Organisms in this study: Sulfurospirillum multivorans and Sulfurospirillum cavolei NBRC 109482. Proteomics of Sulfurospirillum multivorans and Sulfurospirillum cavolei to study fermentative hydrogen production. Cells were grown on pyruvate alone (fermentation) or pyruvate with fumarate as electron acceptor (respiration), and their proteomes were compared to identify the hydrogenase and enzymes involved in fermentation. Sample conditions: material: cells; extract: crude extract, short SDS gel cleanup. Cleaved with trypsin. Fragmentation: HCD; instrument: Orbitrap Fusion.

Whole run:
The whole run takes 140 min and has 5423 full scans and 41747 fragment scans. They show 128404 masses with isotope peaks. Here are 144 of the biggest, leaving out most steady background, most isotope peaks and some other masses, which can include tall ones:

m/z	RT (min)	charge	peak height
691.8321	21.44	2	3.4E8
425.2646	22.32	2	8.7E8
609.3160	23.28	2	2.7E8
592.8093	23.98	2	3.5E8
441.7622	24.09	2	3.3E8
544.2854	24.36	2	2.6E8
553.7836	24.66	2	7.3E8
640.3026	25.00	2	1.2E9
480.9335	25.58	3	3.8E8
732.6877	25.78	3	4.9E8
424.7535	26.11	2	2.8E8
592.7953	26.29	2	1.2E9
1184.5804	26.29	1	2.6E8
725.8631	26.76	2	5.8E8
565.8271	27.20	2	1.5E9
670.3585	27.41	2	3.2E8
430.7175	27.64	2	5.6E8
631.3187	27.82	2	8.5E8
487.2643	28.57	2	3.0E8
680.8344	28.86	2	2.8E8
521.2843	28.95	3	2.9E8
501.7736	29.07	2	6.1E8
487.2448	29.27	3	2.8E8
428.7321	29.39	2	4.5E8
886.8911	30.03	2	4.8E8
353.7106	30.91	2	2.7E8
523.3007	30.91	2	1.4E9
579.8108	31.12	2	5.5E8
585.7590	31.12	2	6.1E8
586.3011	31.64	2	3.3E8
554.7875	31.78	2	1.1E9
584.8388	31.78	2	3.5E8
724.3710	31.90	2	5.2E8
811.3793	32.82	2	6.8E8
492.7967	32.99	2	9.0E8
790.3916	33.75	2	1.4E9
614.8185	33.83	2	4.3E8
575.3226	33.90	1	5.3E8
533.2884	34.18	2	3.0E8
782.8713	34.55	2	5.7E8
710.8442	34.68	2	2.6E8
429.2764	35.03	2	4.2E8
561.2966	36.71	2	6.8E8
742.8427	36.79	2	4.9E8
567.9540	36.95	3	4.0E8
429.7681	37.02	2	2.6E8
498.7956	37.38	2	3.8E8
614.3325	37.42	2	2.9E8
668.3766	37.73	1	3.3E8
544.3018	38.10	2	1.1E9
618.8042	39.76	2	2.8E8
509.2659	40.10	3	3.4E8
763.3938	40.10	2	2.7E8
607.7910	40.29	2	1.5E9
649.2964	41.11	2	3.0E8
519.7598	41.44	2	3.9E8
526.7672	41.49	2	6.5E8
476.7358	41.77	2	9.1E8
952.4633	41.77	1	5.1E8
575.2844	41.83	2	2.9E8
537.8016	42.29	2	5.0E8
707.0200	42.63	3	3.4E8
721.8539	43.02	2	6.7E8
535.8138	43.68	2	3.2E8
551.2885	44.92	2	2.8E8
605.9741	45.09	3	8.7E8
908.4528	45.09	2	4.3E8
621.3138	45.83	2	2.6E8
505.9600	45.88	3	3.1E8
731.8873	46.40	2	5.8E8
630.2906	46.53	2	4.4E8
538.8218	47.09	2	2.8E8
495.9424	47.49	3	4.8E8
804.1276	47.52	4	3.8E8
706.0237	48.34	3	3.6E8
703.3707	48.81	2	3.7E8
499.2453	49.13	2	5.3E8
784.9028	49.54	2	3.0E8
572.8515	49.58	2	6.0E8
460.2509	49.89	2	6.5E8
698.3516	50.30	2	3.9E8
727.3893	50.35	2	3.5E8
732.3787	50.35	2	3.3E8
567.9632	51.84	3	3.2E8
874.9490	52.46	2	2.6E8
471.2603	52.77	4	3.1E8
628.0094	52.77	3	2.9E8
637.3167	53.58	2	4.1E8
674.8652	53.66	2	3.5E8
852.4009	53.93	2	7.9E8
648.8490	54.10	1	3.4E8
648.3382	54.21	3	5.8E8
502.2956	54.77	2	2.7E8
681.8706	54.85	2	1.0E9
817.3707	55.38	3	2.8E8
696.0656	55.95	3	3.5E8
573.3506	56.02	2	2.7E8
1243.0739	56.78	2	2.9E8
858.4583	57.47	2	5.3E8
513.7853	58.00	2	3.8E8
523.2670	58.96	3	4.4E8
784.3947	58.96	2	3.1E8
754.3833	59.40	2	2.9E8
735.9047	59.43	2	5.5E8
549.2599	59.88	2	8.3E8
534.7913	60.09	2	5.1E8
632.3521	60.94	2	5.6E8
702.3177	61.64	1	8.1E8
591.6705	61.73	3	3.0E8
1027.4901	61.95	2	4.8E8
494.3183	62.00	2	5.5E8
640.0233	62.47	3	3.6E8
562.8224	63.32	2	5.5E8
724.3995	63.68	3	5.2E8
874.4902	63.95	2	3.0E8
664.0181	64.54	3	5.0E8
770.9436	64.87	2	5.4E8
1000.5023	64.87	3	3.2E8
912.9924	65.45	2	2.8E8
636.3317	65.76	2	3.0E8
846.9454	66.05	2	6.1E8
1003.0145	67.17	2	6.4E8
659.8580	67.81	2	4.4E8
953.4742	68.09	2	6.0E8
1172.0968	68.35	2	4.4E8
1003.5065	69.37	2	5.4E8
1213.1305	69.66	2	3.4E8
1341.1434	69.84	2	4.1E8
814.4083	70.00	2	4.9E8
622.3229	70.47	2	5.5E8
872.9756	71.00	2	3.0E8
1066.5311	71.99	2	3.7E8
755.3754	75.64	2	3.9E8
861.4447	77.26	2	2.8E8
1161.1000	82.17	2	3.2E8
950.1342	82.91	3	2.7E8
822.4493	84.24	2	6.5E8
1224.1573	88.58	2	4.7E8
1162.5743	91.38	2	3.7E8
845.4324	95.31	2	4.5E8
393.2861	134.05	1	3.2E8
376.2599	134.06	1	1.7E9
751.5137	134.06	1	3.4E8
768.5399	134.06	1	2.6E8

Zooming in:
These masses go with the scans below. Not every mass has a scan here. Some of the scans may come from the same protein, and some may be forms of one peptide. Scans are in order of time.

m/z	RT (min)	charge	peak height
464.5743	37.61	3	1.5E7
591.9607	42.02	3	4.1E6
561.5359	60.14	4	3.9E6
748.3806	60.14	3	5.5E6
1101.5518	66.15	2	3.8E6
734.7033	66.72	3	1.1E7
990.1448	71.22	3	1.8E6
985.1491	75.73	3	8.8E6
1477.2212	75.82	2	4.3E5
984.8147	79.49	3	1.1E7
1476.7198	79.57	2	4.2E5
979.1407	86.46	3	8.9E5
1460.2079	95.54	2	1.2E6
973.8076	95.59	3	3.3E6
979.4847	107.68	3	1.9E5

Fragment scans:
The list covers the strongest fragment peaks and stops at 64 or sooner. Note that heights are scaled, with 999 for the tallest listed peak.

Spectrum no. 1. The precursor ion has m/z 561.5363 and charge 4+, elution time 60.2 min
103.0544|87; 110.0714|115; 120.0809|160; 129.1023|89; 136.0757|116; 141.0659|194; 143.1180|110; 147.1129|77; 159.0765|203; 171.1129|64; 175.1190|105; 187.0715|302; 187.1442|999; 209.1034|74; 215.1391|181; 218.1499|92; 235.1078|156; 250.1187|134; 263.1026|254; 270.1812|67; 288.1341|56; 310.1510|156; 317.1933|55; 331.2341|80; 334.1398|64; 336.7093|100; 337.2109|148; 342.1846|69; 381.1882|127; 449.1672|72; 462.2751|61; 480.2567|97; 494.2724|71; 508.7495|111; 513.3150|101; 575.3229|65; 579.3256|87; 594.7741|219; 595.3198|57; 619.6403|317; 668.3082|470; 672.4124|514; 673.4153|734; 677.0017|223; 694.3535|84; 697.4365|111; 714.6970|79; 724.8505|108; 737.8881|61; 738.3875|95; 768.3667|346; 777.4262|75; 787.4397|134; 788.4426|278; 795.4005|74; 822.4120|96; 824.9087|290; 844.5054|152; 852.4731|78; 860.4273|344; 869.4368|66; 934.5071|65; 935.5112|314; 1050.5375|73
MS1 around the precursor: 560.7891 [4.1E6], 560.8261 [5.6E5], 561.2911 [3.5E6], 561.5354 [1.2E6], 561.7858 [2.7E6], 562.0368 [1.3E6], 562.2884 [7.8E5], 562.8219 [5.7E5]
What each peak is: 175.1190 -> y1, 317.1933 -> y3, 480.2567 -> y4, 579.3256 -> y5, 694.3535 -> y6, 822.4120 -> y7, 508.7495 -> y8(2+), 594.7741 -> y10(2+), 668.3082 -> y11(2+), 724.8505 -> y12(2+), 768.3667 -> y13(2+), 824.9087 -> y14(2+), 860.4273 -> y15(2+), 619.6403 -> y16(3+), 677.0017 -> y18(3+), 714.6970 -> y19(3+), 215.1391 -> b2, 595.3198 -> b6, 777.4262 -> b8-H2O, 187.1442 -> a2, 209.1034 -> HA internal, 235.1078 -> YA internal, 310.1510 -> ATH internal, 381.1882 -> ATHA internal, 110.0714 -> imm H, 120.0809 -> imm F, 136.0757 -> imm Y
Sequence: TLATHALSIFGDH[Carbamidomethyl]QDVYAAR
Posterior probability: 0.90

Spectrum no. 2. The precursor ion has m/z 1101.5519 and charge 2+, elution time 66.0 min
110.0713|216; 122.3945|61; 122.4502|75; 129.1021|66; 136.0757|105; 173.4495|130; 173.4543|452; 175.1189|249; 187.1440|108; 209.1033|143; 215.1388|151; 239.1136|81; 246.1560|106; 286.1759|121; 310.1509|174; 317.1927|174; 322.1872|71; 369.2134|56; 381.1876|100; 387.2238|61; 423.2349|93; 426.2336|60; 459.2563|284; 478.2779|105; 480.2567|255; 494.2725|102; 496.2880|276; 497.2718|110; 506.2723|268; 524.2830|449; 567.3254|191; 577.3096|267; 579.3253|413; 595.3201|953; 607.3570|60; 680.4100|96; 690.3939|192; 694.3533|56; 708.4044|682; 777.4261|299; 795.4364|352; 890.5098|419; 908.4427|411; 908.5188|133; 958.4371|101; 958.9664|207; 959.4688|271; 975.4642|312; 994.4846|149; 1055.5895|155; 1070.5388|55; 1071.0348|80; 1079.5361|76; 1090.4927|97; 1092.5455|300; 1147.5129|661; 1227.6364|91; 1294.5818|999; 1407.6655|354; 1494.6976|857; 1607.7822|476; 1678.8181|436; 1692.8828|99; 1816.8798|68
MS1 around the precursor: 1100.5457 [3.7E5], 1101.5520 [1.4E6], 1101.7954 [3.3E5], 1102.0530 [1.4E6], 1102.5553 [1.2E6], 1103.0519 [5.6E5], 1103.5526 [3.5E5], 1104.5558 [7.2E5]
Relative to scan 1, this peptide measures about 41.03 Da lighter. Recurring here: scan 1's b2, b6, y1, y3, y4, y5 and y6.
What each peak is: 175.1189 -> y1, 246.1560 -> y2, 317.1927 -> y3, 480.2567 -> y4, 579.3253 -> y5, 694.3533 -> y6, 975.4642 -> y8, 1090.4927 -> y9, 1147.5129 -> y10, 1294.5818 -> y11, 1407.6655 -> y12, 1494.6976 -> y13, 1607.7822 -> y14, 1678.8181 -> y15, 908.4427 -> y16(2+), 958.9664 -> y17(2+), 994.4846 -> y18(2+), 215.1388 -> b2, 286.1759 -> b3, 387.2238 -> b4, 524.2830 -> b5, 595.3201 -> b6, 708.4044 -> b7, 795.4364 -> b8, 908.5188 -> b9, 1055.5895 -> b10, 1227.6364 -> b12, 958.4371 -> y8-NH3, 369.2134 -> b4-H2O, 506.2723 -> b5-H2O, 577.3096 -> b6-H2O, 690.3939 -> b7-H2O, 777.4261 -> b8-H2O, 890.5098 -> b9-H2O, 187.1440 -> a2, 496.2880 -> a5, 567.3254 -> a6, 680.4100 -> a7, 1092.5455 -> precursor-H2O(2+), 209.1033 -> HA internal, 239.1136 -> TH internal, 310.1509 -> ATH internal, 322.1872 -> HAL internal, 381.1876 -> ATHA internal, 423.2349 -> LATH internal, 110.0713 -> imm H, 136.0757 -> imm Y, 959.4688 -> y17(2+) isotope
Sequence: TLATHALSIFGDH[Oxidation]QDVYAAR
Posterior probability: 0.75
Also possible: something else - 0.25

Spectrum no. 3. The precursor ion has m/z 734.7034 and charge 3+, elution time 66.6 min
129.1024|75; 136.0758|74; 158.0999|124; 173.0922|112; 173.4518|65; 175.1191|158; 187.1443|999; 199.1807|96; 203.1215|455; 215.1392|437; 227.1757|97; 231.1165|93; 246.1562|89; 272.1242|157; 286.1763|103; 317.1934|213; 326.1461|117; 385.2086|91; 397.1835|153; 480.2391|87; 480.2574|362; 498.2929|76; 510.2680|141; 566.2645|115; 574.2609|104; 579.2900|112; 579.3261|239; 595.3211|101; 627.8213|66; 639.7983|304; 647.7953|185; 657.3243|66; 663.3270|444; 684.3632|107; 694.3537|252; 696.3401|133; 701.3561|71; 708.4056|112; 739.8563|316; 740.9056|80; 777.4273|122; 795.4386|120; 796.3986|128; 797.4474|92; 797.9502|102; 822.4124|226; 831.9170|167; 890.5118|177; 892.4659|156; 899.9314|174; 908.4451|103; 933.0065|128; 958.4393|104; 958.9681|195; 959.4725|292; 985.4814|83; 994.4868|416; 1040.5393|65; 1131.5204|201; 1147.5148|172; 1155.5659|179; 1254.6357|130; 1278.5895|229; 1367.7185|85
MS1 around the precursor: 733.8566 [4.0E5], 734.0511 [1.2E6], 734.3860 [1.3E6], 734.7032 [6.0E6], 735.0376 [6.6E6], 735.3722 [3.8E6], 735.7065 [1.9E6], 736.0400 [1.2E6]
Against scan 1, the neutral mass is about 41.03 Da lighter. Shared peaks include scan 1's b2, y1, y3, y4, y5, y6 and y7. Moved by the same mass, divided by the ion's charge: that scan's y18(3+) to 663.3270.
What each peak is: 175.1191 -> y1, 246.1562 -> y2, 317.1934 -> y3, 480.2574 -> y4, 579.3261 -> y5, 694.3537 -> y6, 822.4124 -> y7, 959.4725 -> y8, 480.2391 -> y8(2+), 1131.5204 -> y10, 566.2645 -> y10(2+), 1278.5895 -> y11, 639.7983 -> y11(2+), 696.3401 -> y12(2+), 739.8563 -> y13(2+), 796.3986 -> y14(2+), 831.9170 -> y15(2+), 908.4451 -> y16(2+), 958.9681 -> y17(2+), 994.4868 -> y18(2+), 663.3270 -> y18(3+), 215.1392 -> b2, 286.1763 -> b3, 899.9314 -> y16-NH3(2+), 985.4814 -> y18-H2O(2+), 187.1443 -> a2, 173.0922 -> AT internal, 326.1461 -> ATH[Oxidation] internal, 397.1835 -> ATH[Oxidation]A internal, 136.0758 -> imm Y
Sequence: TLATH[Oxidation]ALSIFGDHQDVYAAR
Posterior probability: 0.65
Also possible: something else - 0.35

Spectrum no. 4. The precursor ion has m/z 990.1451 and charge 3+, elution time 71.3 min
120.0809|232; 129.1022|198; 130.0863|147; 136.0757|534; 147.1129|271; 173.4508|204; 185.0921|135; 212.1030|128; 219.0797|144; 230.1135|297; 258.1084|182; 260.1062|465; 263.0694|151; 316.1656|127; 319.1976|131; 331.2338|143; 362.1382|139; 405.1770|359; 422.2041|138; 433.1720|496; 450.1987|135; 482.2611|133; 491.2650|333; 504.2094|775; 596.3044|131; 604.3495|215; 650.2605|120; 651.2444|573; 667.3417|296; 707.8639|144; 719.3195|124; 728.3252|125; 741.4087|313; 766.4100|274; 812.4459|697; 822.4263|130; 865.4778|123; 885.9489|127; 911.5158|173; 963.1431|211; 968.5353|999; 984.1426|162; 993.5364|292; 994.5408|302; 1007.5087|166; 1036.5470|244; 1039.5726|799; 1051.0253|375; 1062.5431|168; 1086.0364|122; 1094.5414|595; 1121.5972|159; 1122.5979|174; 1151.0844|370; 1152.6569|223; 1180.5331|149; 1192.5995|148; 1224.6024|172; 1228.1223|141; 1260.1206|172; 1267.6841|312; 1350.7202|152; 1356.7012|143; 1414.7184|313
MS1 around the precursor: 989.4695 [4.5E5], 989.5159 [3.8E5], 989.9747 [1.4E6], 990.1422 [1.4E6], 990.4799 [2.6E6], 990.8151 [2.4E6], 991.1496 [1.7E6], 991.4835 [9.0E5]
What each peak is: 147.1129 -> y1, 331.2338 -> y3, 491.2650 -> y4, 604.3495 -> y5, 741.4087 -> y6, 812.4459 -> y7, 911.5158 -> y8, 968.5353 -> y9, 1039.5726 -> y10, 1152.6569 -> y11, 1267.6841 -> y12, 1414.7184 -> y13, 707.8639 -> y13(2+), 885.9489 -> y16(2+), 1007.5087 -> y19(2+), 1051.0253 -> y20(2+), 1094.5414 -> y21(2+), 1151.0844 -> y22(2+), 1224.6024 -> y23(2+), 1260.1206 -> y24(2+), 230.1135 -> b2, 450.1987 -> b4, 129.1022 -> y1-H2O, 130.0863 -> y1-NH3, 1350.7202 -> y13-CH4SO, 1062.5431 -> y21-CH4SO(2+), 1086.0364 -> y21-NH3(2+), 1192.5995 -> y23-CH4SO(2+), 1228.1223 -> y24-CH4SO(2+), 212.1030 -> b2-H2O, 433.1720 -> b4-NH3, 504.2094 -> b5-NH3, 650.2605 -> b6-H2O, 651.2444 -> b6-NH3, 1180.5331 -> b12-H2O, 422.2041 -> a4, 984.1426 -> precursor-H2O(3+), 219.0797 -> AM[Oxidation] internal, 258.1084 -> QE internal, 263.0694 -> M[Oxidation]D internal, 362.1382 -> VM[Oxidation]D internal, 136.0757 -> imm Y
Sequence: QTGYAM[Oxidation]LSSGSVQEVM[Oxidation]DLAGVAHLC[Carbamidomethyl]AIK
Posterior probability: 0.99

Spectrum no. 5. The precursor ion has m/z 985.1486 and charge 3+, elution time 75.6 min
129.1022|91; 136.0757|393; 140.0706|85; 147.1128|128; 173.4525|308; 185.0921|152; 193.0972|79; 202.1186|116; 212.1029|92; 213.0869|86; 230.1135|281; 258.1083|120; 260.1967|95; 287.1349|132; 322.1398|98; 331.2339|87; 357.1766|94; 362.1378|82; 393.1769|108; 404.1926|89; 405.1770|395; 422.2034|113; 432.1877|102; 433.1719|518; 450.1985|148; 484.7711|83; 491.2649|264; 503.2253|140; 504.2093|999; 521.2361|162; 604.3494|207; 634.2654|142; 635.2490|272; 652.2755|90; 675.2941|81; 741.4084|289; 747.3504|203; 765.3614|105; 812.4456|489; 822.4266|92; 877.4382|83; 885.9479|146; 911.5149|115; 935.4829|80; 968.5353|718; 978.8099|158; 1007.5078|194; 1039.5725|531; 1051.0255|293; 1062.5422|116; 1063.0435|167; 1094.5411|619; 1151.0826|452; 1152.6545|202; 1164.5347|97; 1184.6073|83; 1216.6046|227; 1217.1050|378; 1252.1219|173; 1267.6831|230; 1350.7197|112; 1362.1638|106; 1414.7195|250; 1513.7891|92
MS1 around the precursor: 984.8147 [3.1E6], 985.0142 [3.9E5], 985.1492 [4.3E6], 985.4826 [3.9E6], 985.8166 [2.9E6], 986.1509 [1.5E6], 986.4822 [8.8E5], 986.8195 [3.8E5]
What each peak is: 147.1128 -> y1, 260.1967 -> y2, 331.2339 -> y3, 491.2649 -> y4, 604.3494 -> y5, 741.4084 -> y6, 812.4456 -> y7, 911.5149 -> y8, 968.5353 -> y9, 484.7711 -> y9(2+), 1039.5725 -> y10, 1152.6545 -> y11, 1267.6831 -> y12, 1414.7195 -> y13, 1513.7891 -> y14, 885.9479 -> y16(2+), 935.4829 -> y17(2+), 1007.5078 -> y19(2+), 1051.0255 -> y20(2+), 1094.5411 -> y21(2+), 1151.0826 -> y22(2+), 1216.6046 -> y23(2+), 1252.1219 -> y24(2+), 1362.1638 -> y26(2+), 230.1135 -> b2, 287.1349 -> b3, 450.1985 -> b4, 521.2361 -> b5, 652.2755 -> b6, 765.3614 -> b7, 129.1022 -> y1-H2O, 1350.7197 -> y13-CH4SO, 877.4382 -> y16-NH3(2+), 1062.5422 -> y21-CH4SO(2+), 1184.6073 -> y23-CH4SO(2+), 212.1029 -> b2-H2O, 213.0869 -> b2-NH3, 432.1877 -> b4-H2O, 433.1719 -> b4-NH3, 503.2253 -> b5-H2O, 504.2093 -> b5-NH3, 634.2654 -> b6-H2O, 635.2490 -> b6-NH3, 747.3504 -> b7-H2O, 1164.5347 -> b12-H2O, 202.1186 -> a2, 422.2034 -> a4, 978.8099 -> precursor-H2O(3+), 258.1083 -> QE internal, 322.1398 -> TGY internal, 357.1766 -> VQE internal, 362.1378 -> VM[Oxidation]D internal, 393.1769 -> TGYA internal, 136.0757 -> imm Y, 1063.0435 -> y21-CH4SO(2+) isotope, 1217.1050 -> y23(2+) isotope
Sequence: QTGYAMLSSGSVQEVM[Oxidation]DLAGVAHLC[Carbamidomethyl]AIK at M+1
Posterior probability: 0.99

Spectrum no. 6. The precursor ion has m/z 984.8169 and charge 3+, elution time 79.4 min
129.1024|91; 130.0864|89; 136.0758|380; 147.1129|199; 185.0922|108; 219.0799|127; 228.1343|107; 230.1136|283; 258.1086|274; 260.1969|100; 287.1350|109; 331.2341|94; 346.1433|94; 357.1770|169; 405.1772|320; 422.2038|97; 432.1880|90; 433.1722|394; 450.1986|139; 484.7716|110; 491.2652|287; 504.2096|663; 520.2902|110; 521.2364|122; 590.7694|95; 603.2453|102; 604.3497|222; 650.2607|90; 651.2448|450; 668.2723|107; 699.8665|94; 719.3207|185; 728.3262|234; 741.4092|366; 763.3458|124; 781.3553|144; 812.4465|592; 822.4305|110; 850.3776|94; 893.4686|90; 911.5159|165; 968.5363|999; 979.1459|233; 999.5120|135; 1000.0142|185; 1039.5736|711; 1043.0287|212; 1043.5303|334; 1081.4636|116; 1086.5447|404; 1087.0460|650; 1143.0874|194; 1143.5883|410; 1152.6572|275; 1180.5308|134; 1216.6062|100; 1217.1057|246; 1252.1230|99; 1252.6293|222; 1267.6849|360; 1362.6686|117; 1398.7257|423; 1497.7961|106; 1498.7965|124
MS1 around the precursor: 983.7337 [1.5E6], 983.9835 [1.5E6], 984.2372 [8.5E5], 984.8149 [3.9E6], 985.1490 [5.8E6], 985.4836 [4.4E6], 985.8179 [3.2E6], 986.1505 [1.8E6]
Compared with scan 4, this peptide measures about 15.98 Da lighter. Shared peaks include that scan's y5, y6, y7, y8, y9, y10, y11 and y12. Shifted by that mass, divided by the ion's charge: that scan's y13 to 1398.7257, y13(2+) to 699.8665, y19(2+) to 999.5120, y20(2+) to 1043.0287, y21(2+) to 1086.5447.
What each peak is: 147.1129 -> y1, 260.1969 -> y2, 331.2341 -> y3, 491.2652 -> y4, 604.3497 -> y5, 741.4092 -> y6, 812.4465 -> y7, 911.5159 -> y8, 968.5363 -> y9, 484.7716 -> y9(2+), 1039.5736 -> y10, 520.2902 -> y10(2+), 1152.6572 -> y11, 1267.6849 -> y12, 1398.7257 -> y13, 699.8665 -> y13(2+), 1497.7961 -> y14, 999.5120 -> y19(2+), 1043.0287 -> y20(2+), 1086.5447 -> y21(2+), 1143.0874 -> y22(2+), 1216.6062 -> y23(2+), 1252.1230 -> y24(2+), 230.1136 -> b2, 287.1350 -> b3, 450.1986 -> b4, 521.2364 -> b5, 668.2723 -> b6, 781.3553 -> b7, 129.1024 -> y1-H2O, 130.0864 -> y1-NH3, 432.1880 -> b4-H2O, 433.1722 -> b4-NH3, 504.2096 -> b5-NH3, 650.2607 -> b6-H2O, 651.2448 -> b6-NH3, 763.3458 -> b7-H2O, 850.3776 -> b8-H2O, 1081.4636 -> b11-H2O, 1180.5308 -> b12-H2O, 422.2038 -> a4, 979.1459 -> precursor-NH3(3+), 219.0799 -> AM[Oxidation] internal, 228.1343 -> VQ internal, 258.1086 -> QE internal, 346.1433 -> VMD internal, 357.1770 -> VQE internal, 136.0758 -> imm Y, 1000.0142 -> y19(2+) isotope, 1043.5303 -> y20(2+) isotope, 1087.0460 -> y21(2+) isotope, 1143.5883 -> y22(2+) isotope, 1217.1057 -> y23(2+) isotope, 1252.6293 -> y24(2+) isotope, 1498.7965 -> y14 isotope
Sequence: QTGYAM[Oxidation]LSSGSVQEVMDLAGVAHLC[Carbamidomethyl]AIK
Posterior probability: 0.99

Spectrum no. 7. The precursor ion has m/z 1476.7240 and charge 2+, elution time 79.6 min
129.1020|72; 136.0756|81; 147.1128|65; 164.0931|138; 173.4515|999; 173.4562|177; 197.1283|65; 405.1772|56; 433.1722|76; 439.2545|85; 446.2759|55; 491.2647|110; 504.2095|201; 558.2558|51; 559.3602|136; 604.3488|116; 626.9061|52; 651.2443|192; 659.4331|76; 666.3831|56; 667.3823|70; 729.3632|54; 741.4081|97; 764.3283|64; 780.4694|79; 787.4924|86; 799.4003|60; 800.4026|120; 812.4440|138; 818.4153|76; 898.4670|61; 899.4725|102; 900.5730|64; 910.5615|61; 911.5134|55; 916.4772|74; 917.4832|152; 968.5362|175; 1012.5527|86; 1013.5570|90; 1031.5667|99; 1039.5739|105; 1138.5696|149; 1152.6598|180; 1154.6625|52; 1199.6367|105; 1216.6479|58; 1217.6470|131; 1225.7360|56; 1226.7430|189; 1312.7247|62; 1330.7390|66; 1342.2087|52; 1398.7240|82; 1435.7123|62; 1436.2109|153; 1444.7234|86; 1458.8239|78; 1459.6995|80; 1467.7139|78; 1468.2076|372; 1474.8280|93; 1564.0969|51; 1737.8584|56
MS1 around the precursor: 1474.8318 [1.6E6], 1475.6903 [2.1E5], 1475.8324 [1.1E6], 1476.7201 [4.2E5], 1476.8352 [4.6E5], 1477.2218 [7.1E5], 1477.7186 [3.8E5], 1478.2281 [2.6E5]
Same neutral mass as scan 6, at another charge and at about the same time. The peaks in common include that scan's y5, y6, y7, y8, y9, y10, y11 and y13.
What each peak is: 147.1128 -> y1, 491.2647 -> y4, 604.3488 -> y5, 741.4081 -> y6, 812.4440 -> y7, 911.5134 -> y8, 968.5362 -> y9, 1039.5739 -> y10, 1152.6598 -> y11, 1398.7240 -> y13, 129.1020 -> y1-H2O, 1737.8584 -> y16-NH3, 433.1722 -> b4-NH3, 504.2095 -> b5-NH3, 651.2443 -> b6-NH3, 764.3283 -> b7-NH3, 1444.7234 -> precursor-CH4SO(2+), 1467.7139 -> precursor-H2O(2+), 1468.2076 -> precursor-NH3(2+), 136.0756 -> imm Y
Sequence: QTGYAM[Oxidation]LSSGSVQEVMDLAGVAHLC[Carbamidomethyl]AIK
Posterior probability: 0.90

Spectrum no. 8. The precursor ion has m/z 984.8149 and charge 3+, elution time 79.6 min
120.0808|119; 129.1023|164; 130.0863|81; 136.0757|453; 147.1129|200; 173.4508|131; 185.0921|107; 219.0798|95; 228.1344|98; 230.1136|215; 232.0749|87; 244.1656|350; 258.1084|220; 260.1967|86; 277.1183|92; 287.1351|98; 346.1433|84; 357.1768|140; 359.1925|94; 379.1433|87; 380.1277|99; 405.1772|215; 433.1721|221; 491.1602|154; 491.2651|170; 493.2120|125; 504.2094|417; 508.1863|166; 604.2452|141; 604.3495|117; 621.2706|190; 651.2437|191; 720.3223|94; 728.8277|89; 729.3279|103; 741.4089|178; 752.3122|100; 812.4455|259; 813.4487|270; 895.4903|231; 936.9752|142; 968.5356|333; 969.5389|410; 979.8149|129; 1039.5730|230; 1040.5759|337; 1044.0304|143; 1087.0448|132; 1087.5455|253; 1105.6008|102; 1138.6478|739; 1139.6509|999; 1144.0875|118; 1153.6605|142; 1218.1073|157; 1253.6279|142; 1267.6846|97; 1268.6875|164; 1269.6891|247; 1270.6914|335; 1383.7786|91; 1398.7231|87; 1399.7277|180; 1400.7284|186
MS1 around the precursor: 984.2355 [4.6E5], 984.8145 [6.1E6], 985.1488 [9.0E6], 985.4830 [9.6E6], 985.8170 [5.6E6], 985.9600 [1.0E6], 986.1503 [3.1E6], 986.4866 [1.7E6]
The same precursor as scan 6 and at about the same time. The peaks in common include that scan's y4, y5, y6, y7, y9, y10, y12 and y13.
What each peak is: 147.1129 -> y1, 260.1967 -> y2, 491.2651 -> y4, 604.3495 -> y5, 741.4089 -> y6, 812.4455 -> y7, 968.5356 -> y9, 1039.5730 -> y10, 1267.6846 -> y12, 1398.7231 -> y13, 230.1136 -> b2, 287.1351 -> b3, 129.1023 -> y1-H2O, 130.0863 -> y1-NH3, 433.1721 -> b4-NH3, 504.2094 -> b5-NH3, 651.2437 -> b6-NH3, 228.1344 -> AGV internal, 346.1433 -> VMD internal, 357.1768 -> VQE internal, 136.0757 -> imm Y, 813.4487 -> y7 isotope
Sequence: QTGYAM[Oxidation]LSSGSVQEVMDLAGVAHLC[Carbamidomethyl]AIK
Posterior probability: 0.90

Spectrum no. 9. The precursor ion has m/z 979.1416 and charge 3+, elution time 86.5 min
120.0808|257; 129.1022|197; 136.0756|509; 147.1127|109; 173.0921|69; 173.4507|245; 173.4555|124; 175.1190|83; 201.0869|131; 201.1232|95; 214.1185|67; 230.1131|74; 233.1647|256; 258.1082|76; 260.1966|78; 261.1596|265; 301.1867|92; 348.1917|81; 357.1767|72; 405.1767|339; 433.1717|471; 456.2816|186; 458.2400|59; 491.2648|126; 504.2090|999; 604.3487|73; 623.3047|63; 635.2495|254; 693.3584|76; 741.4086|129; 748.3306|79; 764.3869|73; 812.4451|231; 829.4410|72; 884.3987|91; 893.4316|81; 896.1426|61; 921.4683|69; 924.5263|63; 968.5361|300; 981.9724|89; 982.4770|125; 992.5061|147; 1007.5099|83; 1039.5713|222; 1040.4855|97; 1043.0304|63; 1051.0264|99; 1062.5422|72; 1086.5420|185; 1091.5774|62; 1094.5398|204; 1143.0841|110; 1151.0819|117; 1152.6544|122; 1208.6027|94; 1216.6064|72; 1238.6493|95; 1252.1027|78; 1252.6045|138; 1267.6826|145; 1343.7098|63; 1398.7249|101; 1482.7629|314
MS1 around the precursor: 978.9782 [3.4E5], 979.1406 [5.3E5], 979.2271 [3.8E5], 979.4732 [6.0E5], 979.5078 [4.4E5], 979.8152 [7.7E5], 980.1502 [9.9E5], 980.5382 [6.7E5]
Compared with scan 8, this peptide measures about 17.02 Da lighter. Recurring here: scan 8's y2, y4, y5, y6, y7, y9, y10 and y12.
What each peak is: 147.1127 -> y1, 260.1966 -> y2, 491.2648 -> y4, 604.3487 -> y5, 741.4086 -> y6, 812.4451 -> y7, 968.5361 -> y9, 1039.5713 -> y10, 1152.6544 -> y11, 1267.6826 -> y12, 1007.5099 -> y19(2+), 1051.0264 -> y20(2+), 1094.5398 -> y21(2+), 1151.0819 -> y22(2+), 1216.6064 -> y23(2+), 433.1717 -> b4, 504.2090 -> b5, 635.2495 -> b6, 748.3306 -> b7, 129.1022 -> y1-H2O, 1062.5422 -> y21-CH4SO(2+), 405.1767 -> a4, 201.1232 -> LS internal, 230.1131 -> QE-CO internal, 258.1082 -> QE internal, 357.1767 -> VQE internal, 458.2400 -> LC[Carbamidomethyl]AI internal, 136.0756 -> imm Y
Sequence: [Gln->pyro-Glu]-QTGYAMLSSGSVQEVM[Oxidation]DLAGVAHLC[Carbamidomethyl]AIK
Posterior probability: 0.99

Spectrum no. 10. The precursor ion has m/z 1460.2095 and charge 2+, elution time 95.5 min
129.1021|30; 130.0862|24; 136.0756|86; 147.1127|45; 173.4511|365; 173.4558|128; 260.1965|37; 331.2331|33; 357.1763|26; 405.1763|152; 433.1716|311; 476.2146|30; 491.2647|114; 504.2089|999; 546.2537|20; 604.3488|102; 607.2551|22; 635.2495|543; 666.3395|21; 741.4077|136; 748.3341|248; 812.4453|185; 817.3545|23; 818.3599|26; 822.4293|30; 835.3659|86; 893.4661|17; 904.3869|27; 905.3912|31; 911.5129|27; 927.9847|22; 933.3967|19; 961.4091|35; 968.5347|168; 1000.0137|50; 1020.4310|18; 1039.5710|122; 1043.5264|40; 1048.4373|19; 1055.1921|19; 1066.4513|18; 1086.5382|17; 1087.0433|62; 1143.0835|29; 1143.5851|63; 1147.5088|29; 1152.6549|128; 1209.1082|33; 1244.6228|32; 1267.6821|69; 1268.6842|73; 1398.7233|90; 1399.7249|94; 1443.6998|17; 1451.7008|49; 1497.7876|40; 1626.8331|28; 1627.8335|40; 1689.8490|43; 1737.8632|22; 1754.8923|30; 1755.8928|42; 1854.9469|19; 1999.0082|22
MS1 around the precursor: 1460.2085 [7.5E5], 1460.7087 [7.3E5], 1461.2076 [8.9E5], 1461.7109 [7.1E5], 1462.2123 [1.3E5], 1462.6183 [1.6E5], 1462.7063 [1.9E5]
Against scan 9, this peptide measures about 16.00 Da lighter. Shared peaks include that scan's y4, y5, y6, y7, y9, y10, y11 and y12. Moved by the same mass, divided by the ion's charge: scan 9's y21(2+) to 1086.5382, y22(2+) to 1143.0835.
What each peak is: 147.1127 -> y1, 260.1965 -> y2, 331.2331 -> y3, 491.2647 -> y4, 604.3488 -> y5, 741.4077 -> y6, 812.4453 -> y7, 911.5129 -> y8, 968.5347 -> y9, 1039.5710 -> y10, 1152.6549 -> y11, 1267.6821 -> y12, 1398.7233 -> y13, 1497.7876 -> y14, 1626.8331 -> y15, 1754.8923 -> y16, 1086.5382 -> y21(2+), 1143.0835 -> y22(2+), 433.1716 -> b4, 504.2089 -> b5, 635.2495 -> b6, 748.3341 -> b7, 835.3659 -> b8, 1066.4513 -> b11, 129.1021 -> y1-H2O, 130.0862 -> y1-NH3, 1737.8632 -> y16-NH3, 817.3545 -> b8-H2O, 904.3869 -> b9-H2O, 961.4091 -> b10-H2O, 1048.4373 -> b11-H2O, 1147.5088 -> b12-H2O, 405.1763 -> a4, 476.2146 -> a5, 607.2551 -> a6, 1451.7008 -> precursor-NH3(2+), 357.1763 -> VQE internal, 136.0756 -> imm Y, 905.3912 -> b9-H2O isotope, 1143.5851 -> y22(2+) isotope, 1268.6842 -> y12 isotope, 1399.7249 -> y13 isotope, 1627.8335 -> y15 isotope, 1755.8928 -> y16 isotope
Sequence: [Gln->pyro-Glu]-QTGYAMLSSGSVQEVMDLAGVAHLC[Carbamidomethyl]AIK
Posterior probability: 0.99

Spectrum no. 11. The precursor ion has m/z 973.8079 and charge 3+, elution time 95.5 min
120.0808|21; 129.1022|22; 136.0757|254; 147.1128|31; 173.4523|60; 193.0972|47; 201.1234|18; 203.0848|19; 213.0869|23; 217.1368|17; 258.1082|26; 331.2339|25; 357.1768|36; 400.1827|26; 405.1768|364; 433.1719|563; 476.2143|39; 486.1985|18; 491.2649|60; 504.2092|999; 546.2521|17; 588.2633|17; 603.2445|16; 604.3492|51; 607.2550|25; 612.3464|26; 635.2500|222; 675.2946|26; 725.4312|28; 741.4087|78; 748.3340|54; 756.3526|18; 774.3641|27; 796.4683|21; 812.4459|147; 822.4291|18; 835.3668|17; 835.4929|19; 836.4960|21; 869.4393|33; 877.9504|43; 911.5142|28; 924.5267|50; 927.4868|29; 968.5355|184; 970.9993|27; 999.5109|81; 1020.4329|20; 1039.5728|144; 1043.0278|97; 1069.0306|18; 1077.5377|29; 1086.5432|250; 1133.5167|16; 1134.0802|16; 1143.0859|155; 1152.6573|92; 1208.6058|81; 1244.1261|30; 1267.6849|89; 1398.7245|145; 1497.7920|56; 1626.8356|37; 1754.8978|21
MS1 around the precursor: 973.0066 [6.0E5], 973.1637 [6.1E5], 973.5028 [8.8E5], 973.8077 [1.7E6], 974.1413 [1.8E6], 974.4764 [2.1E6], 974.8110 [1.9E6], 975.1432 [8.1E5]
The same neutral mass as scan 10, in a different charge state and at about the same time. The peaks in common include scan 10's y11, y12, y13, y14, y15, y16, y21(2+) and y22(2+).
What each peak is: 147.1128 -> y1, 331.2339 -> y3, 491.2649 -> y4, 604.3492 -> y5, 741.4087 -> y6, 812.4459 -> y7, 911.5142 -> y8, 968.5355 -> y9, 1039.5728 -> y10, 1152.6573 -> y11, 1267.6849 -> y12, 1398.7245 -> y13, 1497.7920 -> y14, 1626.8356 -> y15, 1754.8978 -> y16, 877.9504 -> y16(2+), 927.4868 -> y17(2+), 970.9993 -> y18(2+), 999.5109 -> y19(2+), 1043.0278 -> y20(2+), 1086.5432 -> y21(2+), 1143.0859 -> y22(2+), 1208.6058 -> y23(2+), 1244.1261 -> y24(2+), 213.0869 -> b2, 433.1719 -> b4, 504.2092 -> b5, 635.2500 -> b6, 748.3340 -> b7, 835.3668 -> b8, 129.1022 -> y1-H2O, 869.4393 -> y16-NH3(2+), 1077.5377 -> y21-H2O(2+), 1134.0802 -> y22-H2O(2+), 486.1985 -> b5-H2O, 405.1768 -> a4, 476.2143 -> a5, 607.2550 -> a6, 201.1234 -> LS internal, 203.0848 -> AM internal, 258.1082 -> QE internal, 357.1768 -> VQE internal, 136.0757 -> imm Y
Sequence: [Gln->pyro-Glu]-QTGYAMLSSGSVQEVMDLAGVAHLC[Carbamidomethyl]AIK
Posterior probability: 0.99

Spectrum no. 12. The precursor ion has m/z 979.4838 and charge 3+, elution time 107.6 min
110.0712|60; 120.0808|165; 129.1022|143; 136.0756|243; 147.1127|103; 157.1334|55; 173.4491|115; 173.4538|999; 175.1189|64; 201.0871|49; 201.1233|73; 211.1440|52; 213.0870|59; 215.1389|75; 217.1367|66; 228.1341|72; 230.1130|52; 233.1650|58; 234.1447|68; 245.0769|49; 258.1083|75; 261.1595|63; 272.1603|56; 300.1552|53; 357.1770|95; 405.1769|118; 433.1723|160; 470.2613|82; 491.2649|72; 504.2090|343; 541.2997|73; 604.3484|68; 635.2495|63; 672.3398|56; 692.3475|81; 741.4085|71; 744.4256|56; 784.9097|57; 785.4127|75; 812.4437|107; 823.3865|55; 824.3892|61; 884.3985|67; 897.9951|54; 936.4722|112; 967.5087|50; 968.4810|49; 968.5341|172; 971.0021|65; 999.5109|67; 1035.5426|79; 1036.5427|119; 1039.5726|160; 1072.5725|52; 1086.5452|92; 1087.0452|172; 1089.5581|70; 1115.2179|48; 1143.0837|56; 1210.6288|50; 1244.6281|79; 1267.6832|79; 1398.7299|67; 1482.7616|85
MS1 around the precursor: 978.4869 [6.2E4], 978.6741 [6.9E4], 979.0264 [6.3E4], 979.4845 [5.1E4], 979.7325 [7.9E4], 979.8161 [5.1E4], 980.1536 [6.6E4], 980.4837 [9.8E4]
Relative to scan 8, this peptide measures about 15.99 Da lighter. Recurring here: scan 8's y4, y5, y6, y7, y9, y10, y12 and y13.
What each peak is: 147.1127 -> y1, 491.2649 -> y4, 604.3484 -> y5, 741.4085 -> y6, 812.4437 -> y7, 968.5341 -> y9, 1039.5726 -> y10, 1267.6832 -> y12, 1398.7299 -> y13, 971.0021 -> y18(2+), 999.5109 -> y19(2+), 1086.5452 -> y21(2+), 1143.0837 -> y22(2+), 230.1130 -> b2, 129.1022 -> y1-H2O, 213.0870 -> b2-NH3, 433.1723 -> b4-NH3, 504.2090 -> b5-NH3, 635.2495 -> b6-NH3, 228.1341 -> AGV internal, 300.1552 -> DLA internal, 357.1770 -> VQE internal, 110.0712 -> imm H, 136.0756 -> imm Y, 1087.0452 -> y21(2+) isotope
Sequence: QTGYAMLSSGSVQEVMDLAGVAHLC[Carbamidomethyl]AIK
Posterior probability: 0.99

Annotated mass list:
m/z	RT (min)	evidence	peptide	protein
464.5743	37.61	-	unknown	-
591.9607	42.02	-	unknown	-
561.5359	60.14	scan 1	TLATHALSIFGDH[Carbamidomethyl]QDVYAAR	por
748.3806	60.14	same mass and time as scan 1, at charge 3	TLATHALSIFGDH[Carbamidomethyl]QDVYAAR	por
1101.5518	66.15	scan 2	TLATHALSIFGDH[Oxidation]QDVYAAR (uncertain)	por, if the peptide is right
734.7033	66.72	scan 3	TLATH[Oxidation]ALSIFGDHQDVYAAR (uncertain)	por, if the peptide is right
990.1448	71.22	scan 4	QTGYAM[Oxidation]LSSGSVQEVM[Oxidation]DLAGVAHLC[Carbamidomethyl]AIK	por
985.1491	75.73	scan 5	QTGYAMLSSGSVQEVM[Oxidation]DLAGVAHLC[Carbamidomethyl]AIK at M+1	por
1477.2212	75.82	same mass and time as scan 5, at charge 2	QTGYAMLSSGSVQEVM[Oxidation]DLAGVAHLC[Carbamidomethyl]AIK at M+1	por
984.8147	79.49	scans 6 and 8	QTGYAM[Oxidation]LSSGSVQEVMDLAGVAHLC[Carbamidomethyl]AIK	por
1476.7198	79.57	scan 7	QTGYAM[Oxidation]LSSGSVQEVMDLAGVAHLC[Carbamidomethyl]AIK	por
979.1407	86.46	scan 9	[Gln->pyro-Glu]-QTGYAMLSSGSVQEVM[Oxidation]DLAGVAHLC[Carbamidomethyl]AIK	por
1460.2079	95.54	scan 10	[Gln->pyro-Glu]-QTGYAMLSSGSVQEVMDLAGVAHLC[Carbamidomethyl]AIK	por
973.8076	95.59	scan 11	[Gln->pyro-Glu]-QTGYAMLSSGSVQEVMDLAGVAHLC[Carbamidomethyl]AIK	por
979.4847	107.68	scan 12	QTGYAMLSSGSVQEVMDLAGVAHLC[Carbamidomethyl]AIK	por

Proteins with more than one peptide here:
- Scans 1, 4, 5, 6, 7, 8, 9, 10, 11 and 12: 2 peptides of Pyruvate-ferredoxin/flavodoxin oxidoreductase (por, A0AA86AQI5). These scans cover residues 115-162 of its 1187 residues. Scans 2 and 3 may belong here too.